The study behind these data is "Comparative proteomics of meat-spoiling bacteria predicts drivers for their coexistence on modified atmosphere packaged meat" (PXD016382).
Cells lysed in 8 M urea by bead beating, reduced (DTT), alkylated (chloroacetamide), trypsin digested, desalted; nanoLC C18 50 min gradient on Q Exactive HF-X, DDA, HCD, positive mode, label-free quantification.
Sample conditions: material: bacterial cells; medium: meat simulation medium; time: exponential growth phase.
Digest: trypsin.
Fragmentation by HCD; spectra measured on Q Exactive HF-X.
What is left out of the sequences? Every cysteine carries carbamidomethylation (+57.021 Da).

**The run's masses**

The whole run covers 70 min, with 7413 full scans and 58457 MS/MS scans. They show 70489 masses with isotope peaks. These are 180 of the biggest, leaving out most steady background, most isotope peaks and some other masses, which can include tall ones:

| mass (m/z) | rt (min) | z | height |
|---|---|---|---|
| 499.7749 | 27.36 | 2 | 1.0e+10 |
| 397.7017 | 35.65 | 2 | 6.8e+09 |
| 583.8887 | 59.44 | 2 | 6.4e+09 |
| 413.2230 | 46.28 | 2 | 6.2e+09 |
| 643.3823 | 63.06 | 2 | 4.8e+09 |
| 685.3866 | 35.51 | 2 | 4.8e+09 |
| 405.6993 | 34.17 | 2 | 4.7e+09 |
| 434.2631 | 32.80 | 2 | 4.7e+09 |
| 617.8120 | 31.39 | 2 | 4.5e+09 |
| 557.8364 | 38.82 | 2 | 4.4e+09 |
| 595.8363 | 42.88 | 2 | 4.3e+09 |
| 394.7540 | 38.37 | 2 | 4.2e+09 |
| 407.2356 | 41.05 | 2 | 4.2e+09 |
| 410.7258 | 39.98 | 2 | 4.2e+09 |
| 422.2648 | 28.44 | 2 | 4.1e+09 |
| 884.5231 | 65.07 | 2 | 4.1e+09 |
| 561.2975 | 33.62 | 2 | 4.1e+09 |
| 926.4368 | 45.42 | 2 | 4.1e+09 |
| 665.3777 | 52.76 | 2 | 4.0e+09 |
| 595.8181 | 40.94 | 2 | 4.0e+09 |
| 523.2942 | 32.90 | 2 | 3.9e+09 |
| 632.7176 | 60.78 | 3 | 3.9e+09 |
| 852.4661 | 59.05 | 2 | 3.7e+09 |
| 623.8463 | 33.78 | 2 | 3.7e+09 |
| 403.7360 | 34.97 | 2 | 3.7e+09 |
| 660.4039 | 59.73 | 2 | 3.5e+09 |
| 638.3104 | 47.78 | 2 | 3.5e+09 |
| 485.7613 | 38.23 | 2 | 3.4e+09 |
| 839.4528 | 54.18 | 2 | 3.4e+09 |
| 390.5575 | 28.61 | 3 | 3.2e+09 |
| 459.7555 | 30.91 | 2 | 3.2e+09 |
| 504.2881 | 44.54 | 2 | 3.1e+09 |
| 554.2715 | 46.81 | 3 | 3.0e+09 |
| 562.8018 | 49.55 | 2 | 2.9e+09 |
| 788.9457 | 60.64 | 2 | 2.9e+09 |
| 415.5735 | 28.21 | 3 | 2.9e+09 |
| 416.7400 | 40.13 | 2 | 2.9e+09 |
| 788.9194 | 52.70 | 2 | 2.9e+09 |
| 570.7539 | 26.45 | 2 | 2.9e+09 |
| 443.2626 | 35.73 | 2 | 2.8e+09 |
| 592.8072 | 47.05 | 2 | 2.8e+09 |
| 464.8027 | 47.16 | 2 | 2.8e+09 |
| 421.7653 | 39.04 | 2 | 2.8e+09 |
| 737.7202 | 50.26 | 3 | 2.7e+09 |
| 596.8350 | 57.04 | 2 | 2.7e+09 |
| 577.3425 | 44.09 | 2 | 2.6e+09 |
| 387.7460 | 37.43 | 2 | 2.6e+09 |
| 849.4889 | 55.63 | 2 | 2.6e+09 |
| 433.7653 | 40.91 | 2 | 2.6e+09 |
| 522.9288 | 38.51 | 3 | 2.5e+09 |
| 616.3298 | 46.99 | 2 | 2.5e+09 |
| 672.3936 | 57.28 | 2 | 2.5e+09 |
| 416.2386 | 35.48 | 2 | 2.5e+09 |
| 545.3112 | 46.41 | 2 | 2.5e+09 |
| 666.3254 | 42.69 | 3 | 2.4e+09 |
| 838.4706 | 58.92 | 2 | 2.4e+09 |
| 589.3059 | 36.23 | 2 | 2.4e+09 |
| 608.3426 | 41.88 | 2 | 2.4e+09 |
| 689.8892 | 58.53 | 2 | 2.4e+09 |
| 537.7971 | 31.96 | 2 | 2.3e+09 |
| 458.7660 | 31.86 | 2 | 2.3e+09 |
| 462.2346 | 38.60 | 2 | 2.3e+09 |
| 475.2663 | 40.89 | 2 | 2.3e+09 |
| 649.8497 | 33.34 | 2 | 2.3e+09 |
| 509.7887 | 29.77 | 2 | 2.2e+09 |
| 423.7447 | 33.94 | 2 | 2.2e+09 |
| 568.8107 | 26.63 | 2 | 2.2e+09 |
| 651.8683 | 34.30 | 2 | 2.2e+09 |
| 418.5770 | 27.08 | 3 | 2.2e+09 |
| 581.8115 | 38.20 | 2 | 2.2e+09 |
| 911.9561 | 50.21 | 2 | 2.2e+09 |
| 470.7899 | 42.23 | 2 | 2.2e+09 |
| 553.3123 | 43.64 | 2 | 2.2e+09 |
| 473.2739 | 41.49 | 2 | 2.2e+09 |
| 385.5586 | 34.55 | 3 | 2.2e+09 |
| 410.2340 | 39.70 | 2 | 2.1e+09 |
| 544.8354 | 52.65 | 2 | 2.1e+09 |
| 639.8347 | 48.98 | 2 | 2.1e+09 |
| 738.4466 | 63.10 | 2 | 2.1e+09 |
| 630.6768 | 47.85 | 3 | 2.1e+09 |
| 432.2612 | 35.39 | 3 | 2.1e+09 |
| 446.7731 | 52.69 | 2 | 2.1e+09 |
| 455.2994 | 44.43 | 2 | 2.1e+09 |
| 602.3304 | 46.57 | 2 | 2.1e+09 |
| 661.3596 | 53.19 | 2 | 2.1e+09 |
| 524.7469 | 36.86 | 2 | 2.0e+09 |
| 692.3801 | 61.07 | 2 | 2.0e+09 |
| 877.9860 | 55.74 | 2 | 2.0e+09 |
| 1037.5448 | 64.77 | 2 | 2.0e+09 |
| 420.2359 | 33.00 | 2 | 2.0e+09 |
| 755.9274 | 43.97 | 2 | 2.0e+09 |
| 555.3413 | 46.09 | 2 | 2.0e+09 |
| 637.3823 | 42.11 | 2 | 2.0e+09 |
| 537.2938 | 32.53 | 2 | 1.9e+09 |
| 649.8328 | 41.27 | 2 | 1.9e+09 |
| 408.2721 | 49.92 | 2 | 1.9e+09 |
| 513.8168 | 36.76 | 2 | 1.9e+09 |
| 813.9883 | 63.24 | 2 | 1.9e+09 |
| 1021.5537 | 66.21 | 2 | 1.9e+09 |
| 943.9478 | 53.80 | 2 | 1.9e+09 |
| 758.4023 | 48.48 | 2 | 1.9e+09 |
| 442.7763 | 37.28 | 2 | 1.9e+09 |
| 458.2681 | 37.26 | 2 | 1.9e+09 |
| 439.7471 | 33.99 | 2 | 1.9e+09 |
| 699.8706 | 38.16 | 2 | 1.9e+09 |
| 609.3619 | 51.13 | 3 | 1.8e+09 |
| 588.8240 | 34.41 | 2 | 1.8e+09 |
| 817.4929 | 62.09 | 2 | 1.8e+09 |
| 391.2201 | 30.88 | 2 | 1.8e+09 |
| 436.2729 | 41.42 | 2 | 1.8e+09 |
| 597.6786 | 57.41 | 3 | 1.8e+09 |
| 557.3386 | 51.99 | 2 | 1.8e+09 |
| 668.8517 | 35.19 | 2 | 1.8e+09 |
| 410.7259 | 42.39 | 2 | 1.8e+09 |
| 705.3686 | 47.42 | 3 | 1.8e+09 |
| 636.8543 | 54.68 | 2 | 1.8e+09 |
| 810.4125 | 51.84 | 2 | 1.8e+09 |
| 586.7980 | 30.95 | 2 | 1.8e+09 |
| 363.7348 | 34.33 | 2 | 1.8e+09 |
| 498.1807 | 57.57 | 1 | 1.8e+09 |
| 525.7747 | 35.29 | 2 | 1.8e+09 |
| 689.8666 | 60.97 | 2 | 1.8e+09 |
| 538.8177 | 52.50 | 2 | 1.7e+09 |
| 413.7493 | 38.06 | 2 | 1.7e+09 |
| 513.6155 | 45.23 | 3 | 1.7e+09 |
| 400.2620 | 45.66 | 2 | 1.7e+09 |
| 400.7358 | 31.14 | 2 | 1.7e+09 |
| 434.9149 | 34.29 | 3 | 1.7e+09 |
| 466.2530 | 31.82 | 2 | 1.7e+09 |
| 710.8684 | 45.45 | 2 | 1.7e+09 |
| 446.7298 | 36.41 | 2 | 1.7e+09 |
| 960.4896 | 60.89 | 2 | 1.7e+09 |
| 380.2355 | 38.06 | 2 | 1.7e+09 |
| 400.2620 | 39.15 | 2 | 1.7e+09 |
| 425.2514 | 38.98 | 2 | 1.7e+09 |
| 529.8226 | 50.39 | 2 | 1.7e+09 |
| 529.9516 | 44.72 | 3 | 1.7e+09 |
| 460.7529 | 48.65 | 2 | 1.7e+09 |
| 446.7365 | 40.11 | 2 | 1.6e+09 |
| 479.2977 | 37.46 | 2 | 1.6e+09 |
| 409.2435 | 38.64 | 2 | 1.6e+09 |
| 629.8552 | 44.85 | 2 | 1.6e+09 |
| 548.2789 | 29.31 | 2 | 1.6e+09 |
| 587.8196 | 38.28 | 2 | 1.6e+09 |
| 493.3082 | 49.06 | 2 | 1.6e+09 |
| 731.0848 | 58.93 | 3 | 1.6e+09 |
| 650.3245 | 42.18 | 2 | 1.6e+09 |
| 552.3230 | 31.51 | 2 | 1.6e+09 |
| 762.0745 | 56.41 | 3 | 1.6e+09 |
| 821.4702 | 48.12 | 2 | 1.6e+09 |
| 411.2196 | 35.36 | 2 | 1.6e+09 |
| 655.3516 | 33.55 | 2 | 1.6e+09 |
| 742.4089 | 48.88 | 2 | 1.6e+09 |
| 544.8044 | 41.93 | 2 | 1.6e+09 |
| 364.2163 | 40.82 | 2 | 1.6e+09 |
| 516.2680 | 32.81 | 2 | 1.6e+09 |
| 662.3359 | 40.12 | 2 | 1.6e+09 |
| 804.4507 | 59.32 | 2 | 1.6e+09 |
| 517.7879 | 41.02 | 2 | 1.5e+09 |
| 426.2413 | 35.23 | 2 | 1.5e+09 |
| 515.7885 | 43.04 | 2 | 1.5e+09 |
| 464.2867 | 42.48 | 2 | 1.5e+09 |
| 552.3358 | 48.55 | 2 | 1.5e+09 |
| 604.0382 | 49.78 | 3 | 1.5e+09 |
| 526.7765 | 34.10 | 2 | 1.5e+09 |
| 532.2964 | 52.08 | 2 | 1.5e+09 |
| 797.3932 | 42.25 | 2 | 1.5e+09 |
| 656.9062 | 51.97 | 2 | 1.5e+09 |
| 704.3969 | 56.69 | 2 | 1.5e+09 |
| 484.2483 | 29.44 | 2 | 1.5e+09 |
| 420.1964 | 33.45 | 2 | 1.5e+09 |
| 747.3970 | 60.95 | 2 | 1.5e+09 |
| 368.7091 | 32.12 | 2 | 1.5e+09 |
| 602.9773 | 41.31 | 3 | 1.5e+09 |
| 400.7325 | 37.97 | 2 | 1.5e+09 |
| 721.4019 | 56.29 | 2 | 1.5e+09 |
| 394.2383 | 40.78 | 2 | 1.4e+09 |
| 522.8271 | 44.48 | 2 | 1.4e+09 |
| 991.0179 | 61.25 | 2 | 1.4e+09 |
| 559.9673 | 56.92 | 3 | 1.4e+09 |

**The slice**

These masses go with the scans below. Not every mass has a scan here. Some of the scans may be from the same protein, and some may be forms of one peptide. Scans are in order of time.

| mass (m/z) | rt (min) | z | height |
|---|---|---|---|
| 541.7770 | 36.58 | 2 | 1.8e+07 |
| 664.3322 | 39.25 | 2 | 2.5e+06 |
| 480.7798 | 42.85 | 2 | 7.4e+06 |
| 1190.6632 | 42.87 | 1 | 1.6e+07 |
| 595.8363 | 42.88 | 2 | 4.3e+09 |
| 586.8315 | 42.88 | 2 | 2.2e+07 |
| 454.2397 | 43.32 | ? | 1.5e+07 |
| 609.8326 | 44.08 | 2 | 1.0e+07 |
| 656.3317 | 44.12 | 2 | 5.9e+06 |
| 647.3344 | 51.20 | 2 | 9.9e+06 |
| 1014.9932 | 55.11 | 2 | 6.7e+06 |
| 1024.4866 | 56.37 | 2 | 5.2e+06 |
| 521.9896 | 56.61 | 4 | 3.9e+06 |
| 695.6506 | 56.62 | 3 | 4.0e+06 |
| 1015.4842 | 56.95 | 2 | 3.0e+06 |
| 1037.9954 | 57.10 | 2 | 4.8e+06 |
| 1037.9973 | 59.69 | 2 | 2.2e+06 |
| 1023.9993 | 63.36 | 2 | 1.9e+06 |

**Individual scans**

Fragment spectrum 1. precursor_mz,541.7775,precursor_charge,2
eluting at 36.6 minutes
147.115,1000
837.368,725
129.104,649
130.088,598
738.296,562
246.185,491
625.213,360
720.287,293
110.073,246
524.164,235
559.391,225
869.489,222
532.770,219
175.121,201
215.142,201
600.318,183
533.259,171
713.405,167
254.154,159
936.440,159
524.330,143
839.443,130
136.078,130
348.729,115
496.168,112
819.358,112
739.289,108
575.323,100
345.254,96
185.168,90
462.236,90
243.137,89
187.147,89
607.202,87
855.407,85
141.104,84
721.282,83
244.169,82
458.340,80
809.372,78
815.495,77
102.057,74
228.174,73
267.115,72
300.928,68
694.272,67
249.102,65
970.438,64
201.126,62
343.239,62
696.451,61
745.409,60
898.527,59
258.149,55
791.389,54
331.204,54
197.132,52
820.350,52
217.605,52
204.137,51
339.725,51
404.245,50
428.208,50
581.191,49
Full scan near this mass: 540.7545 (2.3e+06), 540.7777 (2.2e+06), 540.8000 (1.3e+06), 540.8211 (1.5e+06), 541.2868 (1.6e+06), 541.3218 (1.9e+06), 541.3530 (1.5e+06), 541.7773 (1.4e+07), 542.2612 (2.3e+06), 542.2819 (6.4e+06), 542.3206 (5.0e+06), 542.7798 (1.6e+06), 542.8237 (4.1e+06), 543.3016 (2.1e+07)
What each peak is: none
Match: no peptide assigned

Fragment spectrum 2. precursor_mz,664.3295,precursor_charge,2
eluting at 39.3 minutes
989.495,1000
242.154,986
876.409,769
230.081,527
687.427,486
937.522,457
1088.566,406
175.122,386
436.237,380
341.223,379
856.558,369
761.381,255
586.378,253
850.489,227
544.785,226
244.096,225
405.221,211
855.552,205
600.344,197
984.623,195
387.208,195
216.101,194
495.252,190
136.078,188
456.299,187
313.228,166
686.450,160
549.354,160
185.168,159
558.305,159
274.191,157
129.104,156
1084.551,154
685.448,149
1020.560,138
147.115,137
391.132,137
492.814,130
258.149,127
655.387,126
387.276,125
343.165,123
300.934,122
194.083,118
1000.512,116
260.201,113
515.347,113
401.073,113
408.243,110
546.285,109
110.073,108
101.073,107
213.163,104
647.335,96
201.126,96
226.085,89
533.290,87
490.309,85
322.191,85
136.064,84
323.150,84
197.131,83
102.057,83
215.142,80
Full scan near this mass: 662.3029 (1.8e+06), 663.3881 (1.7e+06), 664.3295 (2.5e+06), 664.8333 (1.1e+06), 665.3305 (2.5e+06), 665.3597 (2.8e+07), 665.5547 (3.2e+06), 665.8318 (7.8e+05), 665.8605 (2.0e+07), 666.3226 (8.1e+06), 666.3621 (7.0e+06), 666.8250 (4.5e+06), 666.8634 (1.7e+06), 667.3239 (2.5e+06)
What each peak is:
101.073  imm Q
102.057  imm E
136.078  imm Y
175.122  y1
216.101  a2
226.085  b2-H2O
244.096  b2
274.191  y2
341.223  int QLV
387.276  y3
391.132  b3
586.378  y5
687.427  y6
850.489  y7
937.522  y8
1020.560  y9-CH4SO
1084.551  y9
Match: NEM[Oxidation]SYTAQLVR
Certainty: confident

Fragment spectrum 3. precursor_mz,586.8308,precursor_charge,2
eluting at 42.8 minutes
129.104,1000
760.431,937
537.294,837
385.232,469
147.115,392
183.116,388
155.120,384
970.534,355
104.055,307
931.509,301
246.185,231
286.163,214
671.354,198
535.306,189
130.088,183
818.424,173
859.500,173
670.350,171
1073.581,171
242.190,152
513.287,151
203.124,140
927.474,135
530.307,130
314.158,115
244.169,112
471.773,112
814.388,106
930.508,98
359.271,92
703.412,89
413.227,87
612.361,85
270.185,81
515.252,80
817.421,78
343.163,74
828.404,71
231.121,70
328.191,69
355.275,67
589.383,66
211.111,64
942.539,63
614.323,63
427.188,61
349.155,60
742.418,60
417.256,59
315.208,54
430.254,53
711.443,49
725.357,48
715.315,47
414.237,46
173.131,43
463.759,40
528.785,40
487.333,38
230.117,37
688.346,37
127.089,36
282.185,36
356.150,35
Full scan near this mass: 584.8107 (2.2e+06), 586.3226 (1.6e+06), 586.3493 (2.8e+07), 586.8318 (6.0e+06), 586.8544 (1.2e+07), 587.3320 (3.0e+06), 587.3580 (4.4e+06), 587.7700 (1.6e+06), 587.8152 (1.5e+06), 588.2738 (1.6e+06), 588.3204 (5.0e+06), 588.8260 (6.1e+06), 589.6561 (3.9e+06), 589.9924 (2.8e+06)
What each peak is:
104.055  imm M
129.104  y1-H2O
130.088  y1-NH3
147.115  y1
155.120  int T[Dehydrated]V-CO
183.116  int T[Dehydrated]V
203.124  a2
230.117  int TQ
231.121  b2
246.185  y2
286.163  a3
314.158  b3
359.271  y3
385.232  a4
413.227  b4
430.254  y8(2+)
471.773  y9(2+)
487.333  y4
528.785  y10-NH3(2+)
537.294  y10(2+)
703.412  y6
742.418  y7-H2O
760.431  y7
814.388  b8
859.500  y8
927.474  b9
942.539  y9
1073.581  y10
Match: VMT[Dehydrated]VGDTQLVK
Certainty: fairly confident

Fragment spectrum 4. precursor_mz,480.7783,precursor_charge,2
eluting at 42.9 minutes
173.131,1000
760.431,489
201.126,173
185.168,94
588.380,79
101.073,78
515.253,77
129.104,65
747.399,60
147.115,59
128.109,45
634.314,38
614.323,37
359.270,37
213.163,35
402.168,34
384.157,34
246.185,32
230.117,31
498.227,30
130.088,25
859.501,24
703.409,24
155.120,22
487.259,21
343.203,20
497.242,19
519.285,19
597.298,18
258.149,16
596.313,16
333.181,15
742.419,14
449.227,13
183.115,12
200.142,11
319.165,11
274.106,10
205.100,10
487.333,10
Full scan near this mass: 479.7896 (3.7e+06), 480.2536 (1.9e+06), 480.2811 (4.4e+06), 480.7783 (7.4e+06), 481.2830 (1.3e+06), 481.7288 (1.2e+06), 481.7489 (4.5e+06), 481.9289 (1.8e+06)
Against scan 3, this peptide measures about 212.10 Da lighter. Recurring here: scan 3's y1, y2, y3, y4, y6, y7 and y8. Moved by the same mass: that scan's b4 to 201.126 (b2 here).
What each peak is:
101.073  imm Q
129.104  y1-H2O
130.088  y1-NH3
147.115  y1
173.131  a2
183.115  b2-H2O
185.168  int LV-CO
201.126  b2
213.163  int LV
230.117  int TQ
246.185  y2
258.149  b3
274.106  int GDT
343.203  y6-H2O(2+)
359.270  y3
402.168  int GDTQ
487.333  y4
588.380  y5
703.409  y6
742.419  y7-H2O
760.431  y7
859.501  y8
Match: TVGDTQLVK
Certainty: confident

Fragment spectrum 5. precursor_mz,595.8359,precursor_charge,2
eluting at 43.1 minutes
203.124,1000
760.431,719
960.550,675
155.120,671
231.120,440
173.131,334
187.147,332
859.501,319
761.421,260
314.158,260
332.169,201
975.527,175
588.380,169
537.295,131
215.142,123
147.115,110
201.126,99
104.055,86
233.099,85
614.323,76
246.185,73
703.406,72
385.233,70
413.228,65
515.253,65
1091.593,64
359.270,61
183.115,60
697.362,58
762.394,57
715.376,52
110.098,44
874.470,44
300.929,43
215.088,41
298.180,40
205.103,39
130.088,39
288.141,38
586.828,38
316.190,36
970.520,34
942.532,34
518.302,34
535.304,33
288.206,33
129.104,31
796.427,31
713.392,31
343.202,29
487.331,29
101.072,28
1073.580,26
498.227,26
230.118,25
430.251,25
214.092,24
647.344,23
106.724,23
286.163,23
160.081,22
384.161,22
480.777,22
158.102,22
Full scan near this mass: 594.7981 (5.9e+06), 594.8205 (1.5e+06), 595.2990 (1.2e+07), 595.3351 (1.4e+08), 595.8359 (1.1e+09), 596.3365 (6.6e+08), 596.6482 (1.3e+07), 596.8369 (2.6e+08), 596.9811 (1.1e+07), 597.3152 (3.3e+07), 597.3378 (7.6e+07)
Against scan 3, this peptide measures about 18.01 Da heavier. Recurring here: scan 3's y1, y2, y3, y4, y6, y7, y8 and y8(2+). Shifted by that mass, divided by the ion's charge: scan 3's b3 to 332.169, y9 to 960.550, y9(2+) to 480.777, y10 to 1091.593.
What each peak is:
101.072  imm Q
104.055  imm M
129.104  y1-H2O
130.088  y1-NH3
147.115  y1
173.131  int TV-CO
183.115  int TV-H2O
201.126  int TV
203.124  a2
205.103  int MT-CO
215.088  int MT-H2O
230.118  int TQ
231.120  b2
233.099  int MT
246.185  y2
314.158  b3-H2O
332.169  b3
343.202  y6-H2O(2+)
359.270  y3
413.228  b4-H2O
430.251  y8(2+)
480.777  y9(2+)
487.331  y4
537.295  y10-H2O(2+)
586.828  precursor-H2O(2+)
588.380  y5
703.406  y6
760.431  y7
859.501  y8
942.532  y9-H2O
960.550  y9
1073.580  y10-H2O
1091.593  y10
Match: VMTVGDTQLVK
Certainty: confident

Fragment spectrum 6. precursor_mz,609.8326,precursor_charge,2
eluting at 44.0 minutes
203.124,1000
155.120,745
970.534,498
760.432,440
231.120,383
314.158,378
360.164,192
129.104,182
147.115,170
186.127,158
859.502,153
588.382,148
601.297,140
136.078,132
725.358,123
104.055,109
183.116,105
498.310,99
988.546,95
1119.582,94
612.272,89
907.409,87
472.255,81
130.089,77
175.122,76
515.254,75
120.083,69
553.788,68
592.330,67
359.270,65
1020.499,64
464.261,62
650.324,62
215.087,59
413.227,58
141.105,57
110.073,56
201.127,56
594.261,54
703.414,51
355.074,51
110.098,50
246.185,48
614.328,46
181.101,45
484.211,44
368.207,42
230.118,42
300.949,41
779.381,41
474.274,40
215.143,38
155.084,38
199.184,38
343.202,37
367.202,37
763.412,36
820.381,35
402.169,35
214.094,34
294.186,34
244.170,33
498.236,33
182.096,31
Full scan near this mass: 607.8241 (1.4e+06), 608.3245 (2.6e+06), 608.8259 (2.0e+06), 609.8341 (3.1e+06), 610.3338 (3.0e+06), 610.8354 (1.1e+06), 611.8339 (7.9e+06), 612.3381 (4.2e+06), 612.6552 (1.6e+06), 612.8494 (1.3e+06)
Compared with scan 5, the neutral mass is about 27.99 Da heavier. Shared peaks include scan 5's b2, y1, y2, y3, y5, y6, y7 and y8. Moved by the same mass: scan 5's b3 to 360.164, y9 to 988.546, y10 to 1119.582.
What each peak is:
104.055  imm M
129.104  y1-H2O
130.089  y1-NH3
147.115  y1
203.124  a2
230.118  int TQ
231.120  b2
246.185  y2
343.202  y6-H2O(2+)
359.270  y3
360.164  b3
402.169  int GDTQ
588.382  y5
703.414  y6
760.432  y7
859.502  y8
970.534  y9-H2O
988.546  y9
1119.582  y10
Match: VMT[Formyl]VGDTQLVK
Certainty: fairly confident

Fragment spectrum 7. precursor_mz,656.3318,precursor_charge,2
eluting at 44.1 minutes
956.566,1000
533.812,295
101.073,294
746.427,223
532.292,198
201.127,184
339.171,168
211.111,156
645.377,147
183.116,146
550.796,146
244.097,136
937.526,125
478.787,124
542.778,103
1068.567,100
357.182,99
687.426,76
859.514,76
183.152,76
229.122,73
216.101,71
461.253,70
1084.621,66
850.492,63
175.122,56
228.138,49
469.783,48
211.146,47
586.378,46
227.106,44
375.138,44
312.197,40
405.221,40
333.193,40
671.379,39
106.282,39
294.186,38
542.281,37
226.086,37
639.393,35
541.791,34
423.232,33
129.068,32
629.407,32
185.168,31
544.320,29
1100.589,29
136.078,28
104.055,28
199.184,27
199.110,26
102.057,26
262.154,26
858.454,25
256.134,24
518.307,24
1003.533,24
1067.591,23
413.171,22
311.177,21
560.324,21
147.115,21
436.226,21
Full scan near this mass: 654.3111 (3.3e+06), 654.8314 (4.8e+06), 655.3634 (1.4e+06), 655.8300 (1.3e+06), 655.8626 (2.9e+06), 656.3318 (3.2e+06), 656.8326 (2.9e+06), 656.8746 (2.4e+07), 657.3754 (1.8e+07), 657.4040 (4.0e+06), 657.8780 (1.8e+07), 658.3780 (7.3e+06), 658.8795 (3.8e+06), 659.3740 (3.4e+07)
Compared with scan 2, the neutral mass is about 16.00 Da lighter. The peaks in common include that scan's b2, y1, y5, y6, y7 and y8. Shifted by that mass: scan 2's b3 to 375.138, y9 to 1068.567.
What each peak is:
101.073  imm Q
102.057  imm E
104.055  imm M
136.078  imm Y
175.122  y1
216.101  a2
226.086  b2-H2O
244.097  b2
375.138  b3
586.378  y5
687.426  y6
850.492  y7
937.526  y8
1068.567  y9
Match: NEMSYTAQLVR
Certainty: fairly confident

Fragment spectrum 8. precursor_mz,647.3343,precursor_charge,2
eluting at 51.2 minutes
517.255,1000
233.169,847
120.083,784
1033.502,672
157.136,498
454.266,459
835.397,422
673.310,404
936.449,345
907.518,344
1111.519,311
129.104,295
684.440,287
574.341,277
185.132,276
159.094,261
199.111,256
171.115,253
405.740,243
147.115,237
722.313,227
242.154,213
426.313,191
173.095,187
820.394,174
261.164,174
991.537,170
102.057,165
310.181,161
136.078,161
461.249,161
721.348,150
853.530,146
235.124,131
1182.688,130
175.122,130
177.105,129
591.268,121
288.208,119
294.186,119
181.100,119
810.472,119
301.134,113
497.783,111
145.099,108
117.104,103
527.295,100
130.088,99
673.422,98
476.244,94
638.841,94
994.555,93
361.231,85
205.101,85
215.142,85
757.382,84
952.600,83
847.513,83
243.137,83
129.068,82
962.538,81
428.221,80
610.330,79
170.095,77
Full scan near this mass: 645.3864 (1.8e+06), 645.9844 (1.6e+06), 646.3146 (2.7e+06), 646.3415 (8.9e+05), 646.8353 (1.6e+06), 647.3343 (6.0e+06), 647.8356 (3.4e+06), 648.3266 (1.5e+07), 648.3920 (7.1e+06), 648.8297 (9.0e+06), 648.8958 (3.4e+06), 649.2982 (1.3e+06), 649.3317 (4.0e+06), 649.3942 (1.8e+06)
What each peak is:
102.057  imm E
120.083  imm F
129.104  y1-H2O
130.088  y1-NH3
147.115  y1
233.169  a2
261.164  b2
476.244  y4
517.255  y9(2+)
591.268  y5
722.313  y6
835.397  y7
936.449  y8
1033.502  y9
Match: FIPTLMDEAEK
Certainty: confident

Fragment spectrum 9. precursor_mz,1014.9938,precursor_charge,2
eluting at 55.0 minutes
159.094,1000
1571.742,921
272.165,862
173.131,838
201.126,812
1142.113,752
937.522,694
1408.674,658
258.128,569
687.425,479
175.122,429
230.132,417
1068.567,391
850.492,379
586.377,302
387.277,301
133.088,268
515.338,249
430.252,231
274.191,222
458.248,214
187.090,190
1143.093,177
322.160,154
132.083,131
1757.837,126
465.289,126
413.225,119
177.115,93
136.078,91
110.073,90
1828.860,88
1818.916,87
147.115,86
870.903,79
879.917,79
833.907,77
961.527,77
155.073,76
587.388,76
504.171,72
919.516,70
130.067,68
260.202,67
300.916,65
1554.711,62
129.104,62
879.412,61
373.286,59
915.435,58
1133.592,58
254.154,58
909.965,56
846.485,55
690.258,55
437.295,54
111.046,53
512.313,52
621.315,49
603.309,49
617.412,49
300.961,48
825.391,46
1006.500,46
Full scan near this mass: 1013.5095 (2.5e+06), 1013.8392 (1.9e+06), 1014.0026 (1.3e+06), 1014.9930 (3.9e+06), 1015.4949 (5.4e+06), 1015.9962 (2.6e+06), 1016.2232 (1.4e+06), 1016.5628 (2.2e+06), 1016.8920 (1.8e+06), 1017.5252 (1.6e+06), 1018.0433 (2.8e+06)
Against scan 7, this peptide measures about 717.32 Da heavier. Shared peaks include that scan's y1, y5, y6, y7, y8 and y9.
What each peak is:
136.078  imm Y
159.094  imm W
173.131  a2
175.122  y1
201.126  b2
230.132  int AW-CO
254.154  b3-H2O
258.128  int AW
272.165  b3
274.191  y2
387.277  y3
430.252  a4
458.248  b4
515.338  y4
586.377  y5
621.315  b5
687.425  y6
850.492  y7
870.903  y14-NH3(2+)
879.412  y14(2+)
879.917  y14(2+) isotope
919.516  y8-H2O
937.522  y8
1068.567  y9
1408.674  y12
1554.711  y13-NH3
1571.742  y13
1757.837  y14
1828.860  y15
Match: TVAWYD[Dehydrated]NEMSYTAQLVR
Certainty: tentative
Alternative assignments: TVAWYDNE[Dehydrated]MSYTAQLVR - doubtful
Too few site-determining ions to place the modification firmly.

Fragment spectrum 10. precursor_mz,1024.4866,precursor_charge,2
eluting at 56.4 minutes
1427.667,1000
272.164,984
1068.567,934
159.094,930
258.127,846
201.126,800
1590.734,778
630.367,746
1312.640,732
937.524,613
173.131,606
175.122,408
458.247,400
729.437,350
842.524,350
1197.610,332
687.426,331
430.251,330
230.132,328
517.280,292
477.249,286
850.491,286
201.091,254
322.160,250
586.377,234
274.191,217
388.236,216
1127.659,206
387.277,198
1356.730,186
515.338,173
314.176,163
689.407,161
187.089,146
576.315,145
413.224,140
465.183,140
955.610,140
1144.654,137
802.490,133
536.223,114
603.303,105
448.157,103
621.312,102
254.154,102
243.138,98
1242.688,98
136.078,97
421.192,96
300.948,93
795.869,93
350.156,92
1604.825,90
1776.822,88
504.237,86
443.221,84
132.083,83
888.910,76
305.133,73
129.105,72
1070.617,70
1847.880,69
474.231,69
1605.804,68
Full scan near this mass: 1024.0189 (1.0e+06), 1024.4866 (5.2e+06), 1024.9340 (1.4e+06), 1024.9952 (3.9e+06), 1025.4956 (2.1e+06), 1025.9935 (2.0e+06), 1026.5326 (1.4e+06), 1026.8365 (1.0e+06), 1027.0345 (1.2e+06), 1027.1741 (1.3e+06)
Relative to scan 7, the neutral mass is about 736.31 Da heavier. Recurring here: scan 7's y1, y5, y6, y7, y8 and y9.
What each peak is:
136.078  imm Y
159.094  imm W
173.131  a2
175.122  y1
201.126  b2
230.132  int AW-CO
254.154  b3-H2O
258.127  int AW
272.164  b3
274.191  y2
322.160  int WY-CO
350.156  int WY
387.277  y3
421.192  int AWY
430.251  a4
458.247  b4
465.183  int WYD
515.338  y4
536.223  int AWYD
586.377  y5
603.303  b5-H2O
621.312  b5
687.426  y6
795.869  y13(2+)
850.491  y7
888.910  y14(2+)
937.524  y8
1068.567  y9
1197.610  y10
1312.640  y11
1427.667  y12
1590.734  y13
1776.822  y14
Match: TVAWYDN[Deamidated]EMSYTAQLVR
Certainty: confident

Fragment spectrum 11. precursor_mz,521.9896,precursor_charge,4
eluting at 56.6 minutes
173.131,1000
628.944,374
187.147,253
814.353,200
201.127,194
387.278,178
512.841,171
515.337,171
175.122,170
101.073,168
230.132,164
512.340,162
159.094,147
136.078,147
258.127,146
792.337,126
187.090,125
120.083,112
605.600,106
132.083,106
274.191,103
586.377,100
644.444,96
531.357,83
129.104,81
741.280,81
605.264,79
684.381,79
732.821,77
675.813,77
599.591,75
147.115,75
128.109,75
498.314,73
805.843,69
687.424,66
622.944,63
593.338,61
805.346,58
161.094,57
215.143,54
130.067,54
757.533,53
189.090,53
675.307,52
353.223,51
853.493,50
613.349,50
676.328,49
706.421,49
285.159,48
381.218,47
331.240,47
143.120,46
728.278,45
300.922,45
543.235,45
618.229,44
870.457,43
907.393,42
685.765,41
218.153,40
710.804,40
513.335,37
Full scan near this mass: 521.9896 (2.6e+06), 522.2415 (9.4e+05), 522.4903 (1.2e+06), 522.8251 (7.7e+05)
Relative to scan 10, the neutral mass is about 36.97 Da heavier. Shared peaks include scan 10's b2, y1, y2, y3, y4, y5 and y6. Moved by the same mass, divided by the ion's charge: scan 10's y13(2+) to 814.353, y14(2+) to 907.393.
What each peak is:
101.073  imm Q
136.078  imm Y
159.094  imm W
173.131  a2
175.122  y1
201.127  b2
274.191  y2
387.278  y3
498.314  y4-NH3
515.337  y4
586.377  y5
675.307  y11(2+)
675.813  y11(2+) isotope
687.424  y6
732.821  y12(2+)
805.346  y13-H2O(2+)
805.843  y13-NH3(2+)
814.353  y13(2+)
907.393  y14(2+)
Match: TVAWYDNEMSYTAQLVR plus a calcium ion in place of two protons (+37.947 Da), site not determined
Certainty: fairly confident

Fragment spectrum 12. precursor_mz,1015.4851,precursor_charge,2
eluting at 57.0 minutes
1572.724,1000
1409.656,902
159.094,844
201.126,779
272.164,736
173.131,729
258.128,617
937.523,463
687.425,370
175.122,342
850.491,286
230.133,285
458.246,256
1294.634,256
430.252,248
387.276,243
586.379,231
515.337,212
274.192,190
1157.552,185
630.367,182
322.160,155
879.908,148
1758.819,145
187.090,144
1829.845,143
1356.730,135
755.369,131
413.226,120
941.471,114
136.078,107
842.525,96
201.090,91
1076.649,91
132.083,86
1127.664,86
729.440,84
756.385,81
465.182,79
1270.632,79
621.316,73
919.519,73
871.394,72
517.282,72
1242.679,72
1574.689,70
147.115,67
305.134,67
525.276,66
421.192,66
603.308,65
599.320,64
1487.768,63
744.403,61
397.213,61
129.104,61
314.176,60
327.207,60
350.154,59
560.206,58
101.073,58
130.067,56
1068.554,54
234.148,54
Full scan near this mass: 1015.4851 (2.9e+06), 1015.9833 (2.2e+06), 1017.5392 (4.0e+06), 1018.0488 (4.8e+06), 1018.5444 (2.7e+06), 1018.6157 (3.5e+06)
Compared with scan 10, the neutral mass is about 18.00 Da lighter. Shared peaks include scan 10's y1, y2, y3, y4, y5, y6, y7 and y8. Shifted by that mass, divided by the ion's charge: that scan's y11 to 1294.634, y12 to 1409.656, y13 to 1572.724, y14 to 1758.819, y14(2+) to 879.908.
What each peak is:
101.073  imm Q
136.078  imm Y
159.094  imm W
173.131  a2
175.122  y1
201.126  b2
230.133  int AW-CO
258.128  int AW
272.164  b3
274.192  y2
322.160  int WY-CO
350.154  int WY
387.276  y3
421.192  int AWY
430.252  a4
458.246  b4
465.182  int WYD
515.337  y4
586.379  y5
603.308  b5-H2O
621.316  b5
687.425  y6
850.491  y7
871.394  y14-NH3(2+)
879.908  y14(2+)
919.519  y8-H2O
937.523  y8
1294.634  y11
1409.656  y12
1572.724  y13
1758.819  y14
1829.845  y15
Match: TVAWYDN[Ammonia-loss]EMSYTAQLVR
Certainty: leaning

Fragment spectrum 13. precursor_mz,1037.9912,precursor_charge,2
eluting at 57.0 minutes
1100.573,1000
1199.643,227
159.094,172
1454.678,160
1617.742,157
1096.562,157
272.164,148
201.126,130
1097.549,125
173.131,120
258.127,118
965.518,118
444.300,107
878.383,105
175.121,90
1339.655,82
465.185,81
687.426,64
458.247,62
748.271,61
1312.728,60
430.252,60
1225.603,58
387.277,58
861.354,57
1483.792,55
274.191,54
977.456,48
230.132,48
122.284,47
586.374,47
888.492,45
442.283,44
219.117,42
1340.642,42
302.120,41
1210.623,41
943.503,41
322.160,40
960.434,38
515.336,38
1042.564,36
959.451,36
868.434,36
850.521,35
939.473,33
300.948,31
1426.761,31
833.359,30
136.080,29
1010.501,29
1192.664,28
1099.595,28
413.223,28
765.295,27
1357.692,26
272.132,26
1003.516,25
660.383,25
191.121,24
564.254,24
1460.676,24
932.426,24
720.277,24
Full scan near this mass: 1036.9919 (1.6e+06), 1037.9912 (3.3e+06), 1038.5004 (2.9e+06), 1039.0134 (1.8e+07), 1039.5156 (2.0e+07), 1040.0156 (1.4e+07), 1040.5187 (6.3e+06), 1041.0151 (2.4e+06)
Against scan 11, this peptide measures about 9.96 Da lighter. Recurring here: that scan's b2, y1, y2, y3, y4, y5 and y6.
What each peak is:
136.080  imm Y
159.094  imm W
173.131  a2
175.121  y1
201.126  b2
272.164  b3
274.191  y2
387.277  y3
430.252  a4
458.247  b4
465.185  int WYD
515.336  y4
586.374  y5
687.426  y6
833.359  b7-NH3
965.518  y8
1096.562  y9
1225.603  y10
1339.655  y11
1454.678  y12
1617.742  y13
Match: TVAWYDNEMS[Formyl]YTAQLVR
Certainty: fairly confident

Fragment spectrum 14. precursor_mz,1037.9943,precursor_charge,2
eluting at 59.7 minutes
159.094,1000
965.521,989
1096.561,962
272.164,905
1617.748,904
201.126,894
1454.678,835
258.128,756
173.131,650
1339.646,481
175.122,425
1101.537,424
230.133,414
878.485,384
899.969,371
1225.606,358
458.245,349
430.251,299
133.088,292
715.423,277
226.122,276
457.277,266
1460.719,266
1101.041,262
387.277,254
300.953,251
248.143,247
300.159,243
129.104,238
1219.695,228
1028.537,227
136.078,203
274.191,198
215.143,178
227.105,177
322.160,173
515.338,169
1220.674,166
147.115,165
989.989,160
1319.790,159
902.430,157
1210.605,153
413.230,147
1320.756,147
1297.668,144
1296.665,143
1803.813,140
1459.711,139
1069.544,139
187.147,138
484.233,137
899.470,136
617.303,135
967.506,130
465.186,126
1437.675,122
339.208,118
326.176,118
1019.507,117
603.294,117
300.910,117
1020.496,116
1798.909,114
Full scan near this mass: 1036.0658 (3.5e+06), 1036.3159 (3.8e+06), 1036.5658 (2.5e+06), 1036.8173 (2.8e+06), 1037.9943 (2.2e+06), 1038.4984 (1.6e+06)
Same precursor as scan 13, but 3 min later. A modification may sit on another residue here, which would move the fragments between the two sites. The peaks in common include scan 13's y3, y4, y8, y9, y10, y11, y12 and y13.
What each peak is:
136.078  imm Y
159.094  imm W
173.131  a2
175.122  y1
201.126  b2
230.133  int AW-CO
258.128  int AW
272.164  b3
274.191  y2
387.277  y3
430.251  a4
458.245  b4
465.186  int WYD
515.338  y4
715.423  y6
878.485  y7
965.521  y8
1096.561  y9
1225.606  y10
1339.646  y11
1454.678  y12
1617.748  y13
1803.813  y14
Match: TVAWYDNEMSYT[Formyl]AQLVR
Certainty: fairly confident

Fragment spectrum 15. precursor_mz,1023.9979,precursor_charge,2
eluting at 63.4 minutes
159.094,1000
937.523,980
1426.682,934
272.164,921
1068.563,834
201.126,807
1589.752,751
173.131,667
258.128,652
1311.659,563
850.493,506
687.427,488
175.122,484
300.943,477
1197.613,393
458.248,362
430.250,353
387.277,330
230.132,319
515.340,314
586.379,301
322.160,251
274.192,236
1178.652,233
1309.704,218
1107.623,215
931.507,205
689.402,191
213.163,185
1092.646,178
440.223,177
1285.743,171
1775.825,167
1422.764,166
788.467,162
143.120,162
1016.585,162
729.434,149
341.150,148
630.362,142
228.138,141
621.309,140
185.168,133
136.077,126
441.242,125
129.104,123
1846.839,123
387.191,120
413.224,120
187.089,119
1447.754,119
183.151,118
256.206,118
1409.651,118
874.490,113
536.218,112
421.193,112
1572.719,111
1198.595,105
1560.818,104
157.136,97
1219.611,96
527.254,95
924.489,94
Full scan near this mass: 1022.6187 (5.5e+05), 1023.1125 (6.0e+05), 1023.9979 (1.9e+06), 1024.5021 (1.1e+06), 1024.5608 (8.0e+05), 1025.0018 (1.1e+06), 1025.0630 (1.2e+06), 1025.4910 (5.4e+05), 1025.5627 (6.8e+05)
Against scan 10, the neutral mass is about 0.98 Da lighter. Shared peaks include scan 10's y3, y4, y5, y6, y7, y8, y9 and y10. Shifted by that mass: that scan's y11 to 1311.659, y12 to 1426.682, y13 to 1589.752, y14 to 1775.825.
What each peak is:
136.077  imm Y
159.094  imm W
173.131  a2
175.122  y1
185.168  int LV-CO
201.126  b2
213.163  int LV
230.132  int AW-CO
258.128  int AW
272.164  b3
274.192  y2
387.277  y3
421.193  int AWY
430.250  a4
458.248  b4
515.340  y4
586.379  y5
621.309  b5
687.427  y6
850.493  y7
937.523  y8
1068.563  y9
1197.613  y10
1311.659  y11
1409.651  y12-NH3
1426.682  y12
1572.719  y13-NH3
1589.752  y13
1775.825  y14
Match: TVAWYDNEMSYTAQLVR
Certainty: confident

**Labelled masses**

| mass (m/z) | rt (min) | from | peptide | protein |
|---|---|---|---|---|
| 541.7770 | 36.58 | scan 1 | unknown | - |
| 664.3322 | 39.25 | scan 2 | NEM[Oxidation]SYTAQLVR | gap |
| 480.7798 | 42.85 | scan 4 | TVGDTQLVK | gap |
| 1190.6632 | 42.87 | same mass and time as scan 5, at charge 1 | VMTVGDTQLVK | gap |
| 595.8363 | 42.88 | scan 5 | VMTVGDTQLVK | gap |
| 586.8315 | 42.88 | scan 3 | VMT[Dehydrated]VGDTQLVK | gap |
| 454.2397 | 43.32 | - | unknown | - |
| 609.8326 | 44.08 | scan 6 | VMT[Formyl]VGDTQLVK | gap |
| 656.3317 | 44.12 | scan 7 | NEMSYTAQLVR | gap |
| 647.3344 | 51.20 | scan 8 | FIPTLMDEAEK | ecfT |
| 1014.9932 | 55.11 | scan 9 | TVAWYD[Dehydrated]NEMSYTAQLVR (site uncertain) | gap |
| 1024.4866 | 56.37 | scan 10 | TVAWYDN[Deamidated]EMSYTAQLVR | gap |
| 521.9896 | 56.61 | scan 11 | TVAWYDNEMSYTAQLVR and a calcium ion in place of two protons (+37.947 Da), position not fixed by the fragments | gap |
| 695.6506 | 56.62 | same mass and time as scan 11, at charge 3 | TVAWYDNEMSYTAQLVR and a calcium ion in place of two protons (+37.947 Da), position not fixed by the fragments | gap |
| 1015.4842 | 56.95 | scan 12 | TVAWYDN[Ammonia-loss]EMSYTAQLVR (uncertain) | gap, if the peptide is right |
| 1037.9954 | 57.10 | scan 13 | TVAWYDNEMS[Formyl]YTAQLVR | gap |
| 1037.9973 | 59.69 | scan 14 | TVAWYDNEMSYT[Formyl]AQLVR | gap |
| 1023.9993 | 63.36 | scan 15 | TVAWYDNEMSYTAQLVR | gap |

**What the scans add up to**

- Scans 2, 3, 4, 5, 6, 7, 9, 10, 11, 13, 14 and 15: 4 peptides of Glyceraldehyde-3-phosphate dehydrogenase (gap, A0A1D2K175). These scans cover residues 301-328 of its 338 residues. Scan 12 may belong here too.